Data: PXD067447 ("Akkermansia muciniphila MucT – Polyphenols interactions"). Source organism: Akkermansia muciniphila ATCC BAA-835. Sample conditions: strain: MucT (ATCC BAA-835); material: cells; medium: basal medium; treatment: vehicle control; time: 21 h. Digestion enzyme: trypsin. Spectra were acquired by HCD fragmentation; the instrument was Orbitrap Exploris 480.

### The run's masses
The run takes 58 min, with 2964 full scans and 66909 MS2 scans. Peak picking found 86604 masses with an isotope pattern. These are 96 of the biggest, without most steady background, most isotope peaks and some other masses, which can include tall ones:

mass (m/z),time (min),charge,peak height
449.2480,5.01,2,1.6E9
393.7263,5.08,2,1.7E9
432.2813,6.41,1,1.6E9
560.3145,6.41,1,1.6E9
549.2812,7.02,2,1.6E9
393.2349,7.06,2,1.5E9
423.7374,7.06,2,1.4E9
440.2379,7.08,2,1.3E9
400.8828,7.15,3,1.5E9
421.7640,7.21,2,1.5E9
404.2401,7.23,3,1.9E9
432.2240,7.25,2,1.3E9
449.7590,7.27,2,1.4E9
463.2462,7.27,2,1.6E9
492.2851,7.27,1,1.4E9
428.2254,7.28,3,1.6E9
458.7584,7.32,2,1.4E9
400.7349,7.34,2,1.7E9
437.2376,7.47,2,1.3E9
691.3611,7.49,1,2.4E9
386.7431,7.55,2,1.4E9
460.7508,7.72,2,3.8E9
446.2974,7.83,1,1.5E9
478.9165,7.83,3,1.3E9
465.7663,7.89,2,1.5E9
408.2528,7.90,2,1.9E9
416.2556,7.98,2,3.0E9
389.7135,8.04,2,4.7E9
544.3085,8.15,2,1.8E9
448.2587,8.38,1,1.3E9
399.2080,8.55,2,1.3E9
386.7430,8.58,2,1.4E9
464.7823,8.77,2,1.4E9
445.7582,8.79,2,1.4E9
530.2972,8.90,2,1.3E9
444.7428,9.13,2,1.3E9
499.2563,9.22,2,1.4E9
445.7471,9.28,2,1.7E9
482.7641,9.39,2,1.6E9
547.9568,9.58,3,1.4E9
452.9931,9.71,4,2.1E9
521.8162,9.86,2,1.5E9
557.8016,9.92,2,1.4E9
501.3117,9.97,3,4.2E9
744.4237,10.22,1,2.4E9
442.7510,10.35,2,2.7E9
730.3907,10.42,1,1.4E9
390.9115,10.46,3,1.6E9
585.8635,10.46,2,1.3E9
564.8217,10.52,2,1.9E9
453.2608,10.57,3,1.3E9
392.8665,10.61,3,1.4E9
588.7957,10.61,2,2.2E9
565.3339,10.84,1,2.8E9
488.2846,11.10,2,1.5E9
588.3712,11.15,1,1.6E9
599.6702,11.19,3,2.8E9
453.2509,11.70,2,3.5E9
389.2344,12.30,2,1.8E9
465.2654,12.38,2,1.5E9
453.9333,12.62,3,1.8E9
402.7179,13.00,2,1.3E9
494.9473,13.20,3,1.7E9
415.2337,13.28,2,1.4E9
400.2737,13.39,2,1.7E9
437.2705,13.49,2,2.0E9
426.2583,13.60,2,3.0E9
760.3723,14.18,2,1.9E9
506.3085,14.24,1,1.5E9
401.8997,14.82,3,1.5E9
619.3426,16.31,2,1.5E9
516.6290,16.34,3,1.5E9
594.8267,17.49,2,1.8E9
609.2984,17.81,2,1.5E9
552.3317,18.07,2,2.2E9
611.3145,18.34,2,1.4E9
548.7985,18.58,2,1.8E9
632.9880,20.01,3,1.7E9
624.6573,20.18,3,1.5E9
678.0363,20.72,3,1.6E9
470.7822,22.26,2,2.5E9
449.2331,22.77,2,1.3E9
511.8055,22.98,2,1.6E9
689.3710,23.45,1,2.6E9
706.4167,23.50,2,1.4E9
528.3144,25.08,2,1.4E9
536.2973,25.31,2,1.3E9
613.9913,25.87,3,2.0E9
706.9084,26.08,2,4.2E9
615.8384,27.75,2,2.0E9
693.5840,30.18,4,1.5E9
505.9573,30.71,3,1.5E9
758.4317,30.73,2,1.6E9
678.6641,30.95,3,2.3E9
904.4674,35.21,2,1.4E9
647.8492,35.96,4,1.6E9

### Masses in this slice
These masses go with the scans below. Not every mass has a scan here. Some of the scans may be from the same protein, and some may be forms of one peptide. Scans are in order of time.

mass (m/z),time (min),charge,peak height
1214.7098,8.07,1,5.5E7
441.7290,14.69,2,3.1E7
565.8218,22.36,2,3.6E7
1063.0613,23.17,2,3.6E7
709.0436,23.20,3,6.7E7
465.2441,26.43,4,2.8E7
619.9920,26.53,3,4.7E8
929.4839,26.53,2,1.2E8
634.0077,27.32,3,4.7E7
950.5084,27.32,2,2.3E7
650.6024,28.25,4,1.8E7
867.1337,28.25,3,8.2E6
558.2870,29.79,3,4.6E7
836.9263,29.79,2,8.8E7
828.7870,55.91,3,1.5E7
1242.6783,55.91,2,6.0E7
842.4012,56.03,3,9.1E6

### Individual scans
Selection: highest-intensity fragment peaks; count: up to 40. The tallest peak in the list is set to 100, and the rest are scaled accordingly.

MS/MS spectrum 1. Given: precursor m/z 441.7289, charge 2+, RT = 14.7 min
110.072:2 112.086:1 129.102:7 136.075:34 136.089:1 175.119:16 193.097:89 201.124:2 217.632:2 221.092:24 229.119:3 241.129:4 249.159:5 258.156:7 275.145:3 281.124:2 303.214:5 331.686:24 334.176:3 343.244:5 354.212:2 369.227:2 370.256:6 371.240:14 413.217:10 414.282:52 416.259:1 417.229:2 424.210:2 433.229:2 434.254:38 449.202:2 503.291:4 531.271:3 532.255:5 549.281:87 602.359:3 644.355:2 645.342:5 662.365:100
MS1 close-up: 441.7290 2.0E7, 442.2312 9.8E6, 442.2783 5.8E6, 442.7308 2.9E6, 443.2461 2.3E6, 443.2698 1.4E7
Proposed peptide: GYLDMKR (almost certain, 99%)
Source protein: OmpA/MotB domain protein (Amuc_0682, B2UPY4)
Fragment annotation: 112.09 -> imm(R-17); 136.08 -> imm(Y); 175.12 -> y1; 193.10 -> a2; 201.12 -> int LD-28; 221.09 -> b2; 229.12 -> int LD; 275.15 -> y4(2+); 303.21 -> y2; 331.69 -> y5(2+); 334.18 -> b3; 413.22 -> y6(2+); 417.23 -> y3-17; 434.25 -> y3; 449.20 -> b4; 531.27 -> y4-18; 532.26 -> y4-17; 549.28 -> y4; 644.36 -> y5-18; 645.34 -> y5-17; 662.37 -> y5

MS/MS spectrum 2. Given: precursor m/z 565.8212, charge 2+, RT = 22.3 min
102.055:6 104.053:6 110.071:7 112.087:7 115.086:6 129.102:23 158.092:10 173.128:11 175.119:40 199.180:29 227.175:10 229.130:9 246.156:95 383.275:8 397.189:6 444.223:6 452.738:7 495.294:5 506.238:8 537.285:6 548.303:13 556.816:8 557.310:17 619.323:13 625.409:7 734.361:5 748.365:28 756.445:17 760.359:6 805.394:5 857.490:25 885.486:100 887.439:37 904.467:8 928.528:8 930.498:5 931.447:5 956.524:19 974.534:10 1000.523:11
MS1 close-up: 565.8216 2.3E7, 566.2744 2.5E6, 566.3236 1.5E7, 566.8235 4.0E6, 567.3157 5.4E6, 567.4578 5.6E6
Proposed peptide: LIRELMEAR (about even, 50%); or IIRELMEAR (about even, 50%)
The I/L forms fit the peaks equally well.
Source protein: OmpA/MotB domain protein (Amuc_0682, B2UPY4)
Fragment annotation (first sequence): 102.06 -> imm(E); 104.05 -> imm(M); 112.09 -> imm(R-17); 158.09 -> y1-17; 175.12 -> y1; 199.18 -> a2; 227.18 -> b2; 229.13 -> y2-17; 246.16 -> y2; 383.28 -> b3; 444.22 -> y7-17(2+); 452.74 -> y7(2+); 495.29 -> b4-17; 506.24 -> y4; 556.82 -> precursor-18(2+); 557.31 -> precursor-17(2+); 619.32 -> y5; 625.41 -> b5; 748.37 -> y6; 756.45 -> b6; 857.49 -> a7; 885.49 -> b7; 887.44 -> y7-17; 904.47 -> y7; 928.53 -> a8; 956.52 -> b8; 1000.52 -> y8-17

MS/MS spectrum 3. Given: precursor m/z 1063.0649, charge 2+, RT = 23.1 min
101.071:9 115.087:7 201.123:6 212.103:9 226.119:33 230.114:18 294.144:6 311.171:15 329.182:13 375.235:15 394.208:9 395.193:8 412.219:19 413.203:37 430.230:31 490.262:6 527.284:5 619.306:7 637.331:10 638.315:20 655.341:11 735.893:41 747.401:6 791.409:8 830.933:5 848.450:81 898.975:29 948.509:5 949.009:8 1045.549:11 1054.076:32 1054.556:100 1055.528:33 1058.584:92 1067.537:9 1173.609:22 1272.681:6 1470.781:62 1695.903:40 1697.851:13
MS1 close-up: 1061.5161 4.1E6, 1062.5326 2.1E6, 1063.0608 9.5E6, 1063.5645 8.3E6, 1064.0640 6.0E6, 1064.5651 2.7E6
Proposed peptide: QTVTPQPTVDPLTKEDISR (almost certain, 99%)
Source protein: OmpA/MotB domain protein (Amuc_0682, B2UPY4)
Fragment annotation: 101.07 -> a1; 201.12 -> int TV; 212.10 -> b2-18; 226.12 -> int PQ; 230.11 -> b2; 311.17 -> b3-18; 329.18 -> b3; 375.24 -> y3; 412.22 -> b4-18; 413.20 -> b4-17; 430.23 -> b4; 490.26 -> y4; 527.28 -> b5; 619.31 -> y5; 637.33 -> b6-18; 638.32 -> b6-17; 655.34 -> b6; 735.89 -> y13(2+); 747.40 -> y6; 791.41 -> y14-17(2+); 848.45 -> y7; 898.98 -> y16(2+); 948.51 -> y17(2+); 949.01 -> y17(2+) 13C; 1054.56 -> precursor-17(2+); 1058.58 -> y9; 1067.54 -> b10; 1173.61 -> y10; 1272.68 -> y11; 1470.78 -> y13; 1695.90 -> y15

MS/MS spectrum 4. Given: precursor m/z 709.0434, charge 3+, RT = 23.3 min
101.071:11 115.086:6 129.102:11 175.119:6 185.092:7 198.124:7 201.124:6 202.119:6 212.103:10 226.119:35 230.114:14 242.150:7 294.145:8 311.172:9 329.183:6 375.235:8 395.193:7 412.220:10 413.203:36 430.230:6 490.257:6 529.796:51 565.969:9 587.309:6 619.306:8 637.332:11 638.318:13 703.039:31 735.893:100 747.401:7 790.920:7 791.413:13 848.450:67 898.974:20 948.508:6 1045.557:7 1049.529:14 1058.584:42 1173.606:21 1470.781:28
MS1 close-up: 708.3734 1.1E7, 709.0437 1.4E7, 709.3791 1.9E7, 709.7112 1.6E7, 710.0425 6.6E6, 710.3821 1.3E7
Same neutral mass as scan 3, at another charge and at about the same time. The peaks in common include that scan's y6, y7, y9, y10, y13, y13(2+), y16(2+) and y17(2+).
Proposed peptide: QTVTPQPTVDPLTKEDISR (almost certain, 99%)
Source protein: OmpA/MotB domain protein (Amuc_0682, B2UPY4)
Fragment annotation: 101.07 -> a1; 175.12 -> y1; 198.12 -> int PQ-28; 201.12 -> int TV; 202.12 -> a2; 212.10 -> b2-18; 226.12 -> int PQ; 230.11 -> b2; 311.17 -> b3-18; 329.18 -> b3; 375.24 -> y3; 412.22 -> b4-18; 413.20 -> b4-17; 430.23 -> b4; 490.26 -> y4; 529.80 -> y9(2+); 587.31 -> y10(2+); 619.31 -> y5; 637.33 -> b6-18; 638.32 -> b6-17; 703.04 -> precursor-18(3+); 735.89 -> y13(2+); 747.40 -> y6; 790.92 -> y14-18(2+); 791.41 -> y14-17(2+); 848.45 -> y7; 898.97 -> y16(2+); 948.51 -> y17(2+); 1049.53 -> b10-18; 1058.58 -> y9; 1173.61 -> y10; 1470.78 -> y13

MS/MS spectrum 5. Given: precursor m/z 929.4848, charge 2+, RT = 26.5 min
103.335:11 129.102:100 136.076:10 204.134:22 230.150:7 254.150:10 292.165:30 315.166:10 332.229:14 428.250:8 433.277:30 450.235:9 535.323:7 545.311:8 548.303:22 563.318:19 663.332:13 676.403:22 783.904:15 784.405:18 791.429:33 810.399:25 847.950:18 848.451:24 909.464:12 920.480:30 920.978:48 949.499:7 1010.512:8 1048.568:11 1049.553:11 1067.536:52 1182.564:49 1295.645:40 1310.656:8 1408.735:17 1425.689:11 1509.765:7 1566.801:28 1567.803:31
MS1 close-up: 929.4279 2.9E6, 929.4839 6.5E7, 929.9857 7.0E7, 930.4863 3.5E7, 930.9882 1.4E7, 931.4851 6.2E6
Proposed peptide: YKGTLLDGTVFDDTKGK (almost certain, 99%)
Source protein: Peptidyl-prolyl cis-trans isomerase (Amuc_1282, B2URM2)
Fragment annotation: 129.10 -> y1-18; 136.08 -> imm(Y); 204.13 -> y2; 230.15 -> int TK; 292.17 -> b2; 332.23 -> y3; 433.28 -> y4; 450.24 -> b4; 535.32 -> a5; 545.31 -> b5-18; 548.30 -> y5; 563.32 -> b5; 663.33 -> y6; 676.40 -> b6; 783.90 -> y15(2+); 784.41 -> y15(2+) 13C; 791.43 -> b7; 810.40 -> y7; 847.95 -> y16(2+); 848.45 -> b8; 909.46 -> y8; 920.48 -> precursor-18(2+); 920.98 -> precursor-17(2+); 949.50 -> b9; 1010.51 -> y9; 1048.57 -> b10; 1067.54 -> y10; 1182.56 -> y11; 1295.65 -> y12; 1310.66 -> b12; 1408.74 -> y13; 1425.69 -> b13; 1566.80 -> y15; 1567.80 -> y15 13C

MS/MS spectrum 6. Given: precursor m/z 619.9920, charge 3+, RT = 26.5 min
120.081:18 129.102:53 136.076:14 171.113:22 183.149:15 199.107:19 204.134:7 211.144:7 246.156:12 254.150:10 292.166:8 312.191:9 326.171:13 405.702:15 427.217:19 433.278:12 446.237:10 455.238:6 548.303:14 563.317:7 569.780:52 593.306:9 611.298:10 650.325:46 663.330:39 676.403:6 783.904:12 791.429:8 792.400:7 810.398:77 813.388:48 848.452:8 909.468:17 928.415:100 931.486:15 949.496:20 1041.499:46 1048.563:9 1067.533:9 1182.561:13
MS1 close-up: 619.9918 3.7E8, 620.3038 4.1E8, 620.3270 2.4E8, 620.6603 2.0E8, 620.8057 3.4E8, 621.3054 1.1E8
The same neutral mass as scan 5, in a different charge state and at about the same time. Recurring here: that scan's y4, y5, y6, y7, y8, y10, y11 and y15(2+).
Proposed peptide: YKGTLLDGTVFDDTKGK (almost certain, 99%)
Source protein: Peptidyl-prolyl cis-trans isomerase (Amuc_1282, B2URM2)
Fragment annotation: 120.08 -> imm(F); 129.10 -> y1-18; 136.08 -> imm(Y); 204.13 -> y2; 292.17 -> b2; 405.70 -> y7(2+); 433.28 -> y4; 455.24 -> y8(2+); 548.30 -> y5; 563.32 -> b5; 663.33 -> y6; 676.40 -> b6; 783.90 -> y15(2+); 791.43 -> b7; 810.40 -> y7; 848.45 -> b8; 909.47 -> y8; 931.49 -> b9-18; 949.50 -> b9; 1048.56 -> b10; 1067.53 -> y10; 1182.56 -> y11
Looks chimeric with: TPIDYGFAEAR (2+), giving 199.11 -> b2; 246.16 -> y2; 312.19 -> b3; 427.22 -> b4; 446.24 -> y4; 593.31 -> y5; 650.33 -> y6; 813.39 -> y7; 928.42 -> y8; 1041.50 -> y9

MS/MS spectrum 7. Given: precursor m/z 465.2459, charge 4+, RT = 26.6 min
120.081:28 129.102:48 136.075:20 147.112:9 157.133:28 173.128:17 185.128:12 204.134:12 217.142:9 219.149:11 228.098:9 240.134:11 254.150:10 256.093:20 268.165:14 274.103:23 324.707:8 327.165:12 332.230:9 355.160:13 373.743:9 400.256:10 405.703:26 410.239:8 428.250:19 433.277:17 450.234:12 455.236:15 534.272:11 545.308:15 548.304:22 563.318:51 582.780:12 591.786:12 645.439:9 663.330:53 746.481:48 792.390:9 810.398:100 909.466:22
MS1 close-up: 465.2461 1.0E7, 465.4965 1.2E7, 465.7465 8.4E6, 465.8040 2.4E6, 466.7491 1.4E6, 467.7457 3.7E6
Same neutral mass as scan 6, in a different charge state and at about the same time. Recurring here: scan 6's y2, y4, y5, y6, y7, y7(2+), y8 and y8(2+).
Proposed peptide: YKGTLLDGTVFDDTKGK (almost certain, 99%)
Source protein: Peptidyl-prolyl cis-trans isomerase (Amuc_1282, B2URM2)
Fragment annotation: 120.08 -> imm(F); 129.10 -> y1-18; 136.08 -> imm(Y); 147.11 -> y1; 204.13 -> y2; 217.14 -> y4(2+); 256.09 -> int DGT-18; 274.10 -> int DGT; 332.23 -> y3; 400.26 -> int KGTL; 405.70 -> y7(2+); 433.28 -> y4; 450.23 -> b4; 455.24 -> y8(2+); 534.27 -> y10(2+); 545.31 -> b5-18; 548.30 -> y5; 563.32 -> b5; 582.78 -> y11-18(2+); 591.79 -> y11(2+); 663.33 -> y6; 792.39 -> y7-18; 810.40 -> y7; 909.47 -> y8

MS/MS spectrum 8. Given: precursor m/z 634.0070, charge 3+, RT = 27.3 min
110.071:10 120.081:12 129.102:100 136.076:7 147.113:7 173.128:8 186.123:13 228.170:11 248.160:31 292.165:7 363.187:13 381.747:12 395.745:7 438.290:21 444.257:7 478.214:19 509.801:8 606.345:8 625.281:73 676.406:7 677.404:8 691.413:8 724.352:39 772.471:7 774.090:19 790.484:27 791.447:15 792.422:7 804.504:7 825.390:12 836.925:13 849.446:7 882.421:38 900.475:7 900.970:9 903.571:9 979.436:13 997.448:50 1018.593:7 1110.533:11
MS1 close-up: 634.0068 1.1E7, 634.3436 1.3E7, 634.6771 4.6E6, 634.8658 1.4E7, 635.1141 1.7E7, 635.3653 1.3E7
Proposed peptide: VKYKGTLLDGTVFDDTK (almost certain, 99%)
Source protein: Peptidyl-prolyl cis-trans isomerase (Amuc_1282, B2URM2)
Fragment annotation: 120.08 -> imm(F); 129.10 -> y1-18; 136.08 -> imm(Y); 147.11 -> y1; 186.12 -> int KG; 228.17 -> b2; 248.16 -> y2; 292.17 -> int KY; 363.19 -> y3; 395.75 -> b7(2+); 478.21 -> y4; 509.80 -> b9(2+); 625.28 -> y5; 677.40 -> b6; 724.35 -> y6; 772.47 -> b7-18; 790.48 -> b7; 836.93 -> y15(2+); 882.42 -> y8; 900.97 -> y16(2+); 903.57 -> b8; 979.44 -> y9-18; 997.45 -> y9; 1018.59 -> b9; 1110.53 -> y10

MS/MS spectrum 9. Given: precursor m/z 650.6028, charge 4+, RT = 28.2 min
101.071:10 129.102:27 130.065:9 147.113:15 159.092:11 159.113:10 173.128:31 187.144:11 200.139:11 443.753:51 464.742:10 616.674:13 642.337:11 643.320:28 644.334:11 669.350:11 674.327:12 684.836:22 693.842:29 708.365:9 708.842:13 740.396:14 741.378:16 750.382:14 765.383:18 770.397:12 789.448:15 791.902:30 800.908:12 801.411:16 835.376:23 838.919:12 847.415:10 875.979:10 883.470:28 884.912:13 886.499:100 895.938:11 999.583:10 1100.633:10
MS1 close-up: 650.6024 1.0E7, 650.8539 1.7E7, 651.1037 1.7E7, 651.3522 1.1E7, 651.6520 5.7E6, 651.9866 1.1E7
Proposed peptide: RNDKQQWTLDTLTLPSKQDLAK (highly likely, 90%)
Source protein: OmpA/MotB domain protein (Amuc_0682, B2UPY4)
Fragment annotation: 101.07 -> imm(Q); 129.10 -> y1-18; 147.11 -> y1; 159.09 -> imm(W); 200.14 -> y2-18; 443.75 -> y8(2+); 642.34 -> b5; 643.32 -> b10(2+); 684.84 -> b11-18(2+); 693.84 -> b11(2+); 741.38 -> b12-18(2+); 750.38 -> b12(2+); 770.40 -> b6; 789.45 -> y7; 791.90 -> b13-18(2+); 800.91 -> b13(2+); 801.41 -> b13(2+) 13C; 886.50 -> y8; 999.58 -> y9; 1100.63 -> y10

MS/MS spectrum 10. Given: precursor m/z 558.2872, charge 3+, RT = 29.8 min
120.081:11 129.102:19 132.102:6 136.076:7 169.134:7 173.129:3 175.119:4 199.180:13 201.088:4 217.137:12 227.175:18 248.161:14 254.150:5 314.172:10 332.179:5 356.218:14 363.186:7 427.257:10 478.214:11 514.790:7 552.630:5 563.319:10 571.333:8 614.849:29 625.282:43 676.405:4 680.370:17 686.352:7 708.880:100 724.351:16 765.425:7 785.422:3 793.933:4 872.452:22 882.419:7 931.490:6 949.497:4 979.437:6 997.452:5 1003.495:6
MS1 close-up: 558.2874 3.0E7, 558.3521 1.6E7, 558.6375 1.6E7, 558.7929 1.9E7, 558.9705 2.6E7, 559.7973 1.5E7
Relative to scan 6, this peptide measures about 185.11 Da lighter. Recurring here: that scan's b5, b6 and b9. Moved by the same mass: scan 6's y4 to 248.16 (y2 here), y5 to 363.19 (y3 here), y6 to 478.21 (y4 here), y7 to 625.28 (y5 here), y8 to 724.35 (y6 here).
Proposed peptide: YKGTLLDGTVFDDTK (almost certain, 99%)
Source protein: Peptidyl-prolyl cis-trans isomerase (Amuc_1282, B2URM2)
Fragment annotation: 120.08 -> imm(F); 129.10 -> y1-18; 136.08 -> imm(Y); 248.16 -> y2; 363.19 -> y3; 478.21 -> y4; 563.32 -> b5; 625.28 -> y5; 676.41 -> b6; 724.35 -> y6; 882.42 -> y8; 931.49 -> b9-18; 949.50 -> b9; 979.44 -> y9-18; 997.45 -> y9
Looks chimeric with: IMSVASAFYK (2+), giving 686.35 -> y6; 785.42 -> y7; 872.45 -> y8; 1003.50 -> y9

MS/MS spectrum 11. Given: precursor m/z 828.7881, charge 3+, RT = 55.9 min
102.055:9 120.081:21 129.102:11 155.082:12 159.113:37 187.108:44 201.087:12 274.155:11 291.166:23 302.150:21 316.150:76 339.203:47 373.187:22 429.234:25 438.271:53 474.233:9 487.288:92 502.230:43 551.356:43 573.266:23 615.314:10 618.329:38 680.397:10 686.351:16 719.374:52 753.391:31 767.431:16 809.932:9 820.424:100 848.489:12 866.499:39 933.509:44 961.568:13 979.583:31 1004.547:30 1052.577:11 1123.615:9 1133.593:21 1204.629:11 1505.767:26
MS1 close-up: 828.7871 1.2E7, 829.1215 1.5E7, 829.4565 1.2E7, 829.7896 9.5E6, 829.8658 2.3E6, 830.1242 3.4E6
Proposed peptide: SVELPLQVIPGFAEALTTMPVGSK (almost certain, 99%)
Source protein: Peptidyl-prolyl cis-trans isomerase (Amuc_1282, B2URM2)
Fragment annotation: 102.06 -> imm(E); 120.08 -> imm(F); 129.10 -> y1-18; 155.08 -> int PG; 159.11 -> a2; 187.11 -> b2; 201.09 -> int AE; 291.17 -> y3; 302.15 -> int PGF; 316.15 -> b3; 339.20 -> int PLQ; 373.19 -> int PGFA; 429.23 -> b4; 438.27 -> int PLQV; 487.29 -> y5; 502.23 -> int PGFAE; 551.36 -> int PLQVI; 573.27 -> int PGFAEA; 618.33 -> y6; 719.37 -> y7; 753.39 -> y15(2+); 767.43 -> b7; 809.93 -> y16(2+); 820.42 -> y8; 848.49 -> b8-18; 866.50 -> b8; 933.51 -> y9; 961.57 -> b9-18; 979.58 -> b9; 1004.55 -> y10; 1133.59 -> y11; 1204.63 -> y12; 1505.77 -> y15

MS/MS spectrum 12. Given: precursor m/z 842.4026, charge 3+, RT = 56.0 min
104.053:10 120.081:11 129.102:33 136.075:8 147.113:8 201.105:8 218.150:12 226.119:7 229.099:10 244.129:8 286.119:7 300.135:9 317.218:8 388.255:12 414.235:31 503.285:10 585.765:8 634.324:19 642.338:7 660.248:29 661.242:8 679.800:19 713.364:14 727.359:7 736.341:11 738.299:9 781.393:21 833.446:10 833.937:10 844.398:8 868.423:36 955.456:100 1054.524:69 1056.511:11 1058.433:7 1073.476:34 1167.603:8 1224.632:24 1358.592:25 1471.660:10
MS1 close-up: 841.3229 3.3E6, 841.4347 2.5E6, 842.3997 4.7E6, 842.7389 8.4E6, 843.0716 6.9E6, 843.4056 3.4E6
Proposed peptide: DKVAPMAMNDPMGIVSSFMDAVAK (almost certain, 99%)
Source protein: OmpA/MotB domain protein (Amuc_0682, B2UPY4)
Fragment annotation: 104.05 -> imm(M); 120.08 -> imm(F); 129.10 -> y1-18; 147.11 -> y1; 201.11 -> int PM-28; 218.15 -> y2; 226.12 -> b2-18; 229.10 -> int PM; 244.13 -> b2; 300.14 -> int APM; 317.22 -> y3; 388.26 -> y4; 414.24 -> b4; 503.29 -> y5; 585.77 -> b11(2+); 634.32 -> y6; 660.25 -> int PMAMND; 679.80 -> b13(2+); 713.36 -> b7; 736.34 -> b14(2+); 781.39 -> y7; 844.40 -> b8; 868.42 -> y8; 955.46 -> y9; 1054.52 -> y10; 1073.48 -> b10; 1167.60 -> y11; 1224.63 -> y12; 1358.59 -> b13

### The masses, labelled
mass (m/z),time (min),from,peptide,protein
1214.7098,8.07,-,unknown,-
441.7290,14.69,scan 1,GYLDMKR,OmpA/MotB domain protein (B2UPY4)
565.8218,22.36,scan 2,LIRELMEAR (I or L uncertain),OmpA/MotB domain protein (B2UPY4)
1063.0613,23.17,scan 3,QTVTPQPTVDPLTKEDISR,OmpA/MotB domain protein (B2UPY4)
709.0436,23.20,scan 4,QTVTPQPTVDPLTKEDISR,OmpA/MotB domain protein (B2UPY4)
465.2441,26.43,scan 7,YKGTLLDGTVFDDTKGK,Peptidyl-prolyl cis-trans isomerase (B2URM2)
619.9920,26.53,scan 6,YKGTLLDGTVFDDTKGK,Peptidyl-prolyl cis-trans isomerase (B2URM2)
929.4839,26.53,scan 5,YKGTLLDGTVFDDTKGK,Peptidyl-prolyl cis-trans isomerase (B2URM2)
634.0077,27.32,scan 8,VKYKGTLLDGTVFDDTK,Peptidyl-prolyl cis-trans isomerase (B2URM2)
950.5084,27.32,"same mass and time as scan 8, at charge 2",VKYKGTLLDGTVFDDTK,Peptidyl-prolyl cis-trans isomerase (B2URM2)
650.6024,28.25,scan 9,RNDKQQWTLDTLTLPSKQDLAK,OmpA/MotB domain protein (B2UPY4)
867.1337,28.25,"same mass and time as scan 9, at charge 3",RNDKQQWTLDTLTLPSKQDLAK,OmpA/MotB domain protein (B2UPY4)
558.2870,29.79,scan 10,YKGTLLDGTVFDDTK,Peptidyl-prolyl cis-trans isomerase (B2URM2)
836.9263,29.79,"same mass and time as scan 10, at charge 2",YKGTLLDGTVFDDTK,Peptidyl-prolyl cis-trans isomerase (B2URM2)
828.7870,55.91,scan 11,SVELPLQVIPGFAEALTTMPVGSK,Peptidyl-prolyl cis-trans isomerase (B2URM2)
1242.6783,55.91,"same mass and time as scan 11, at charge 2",SVELPLQVIPGFAEALTTMPVGSK,Peptidyl-prolyl cis-trans isomerase (B2URM2)
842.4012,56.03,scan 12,DKVAPMAMNDPMGIVSSFMDAVAK,OmpA/MotB domain protein (B2UPY4)

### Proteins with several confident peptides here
- Scans 1, 2, 3, 4, 9 and 12: 5 peptides of OmpA/MotB domain protein (Amuc_0682, B2UPY4). These scans cover residues 49-67, 116-124 and 159-210 of its 439 residues.
- Scans 5, 6, 7, 8, 10 and 11: 4 peptides of Peptidyl-prolyl cis-trans isomerase (Amuc_1282, B2URM2). These scans cover residues 170-212 of its 277 residues.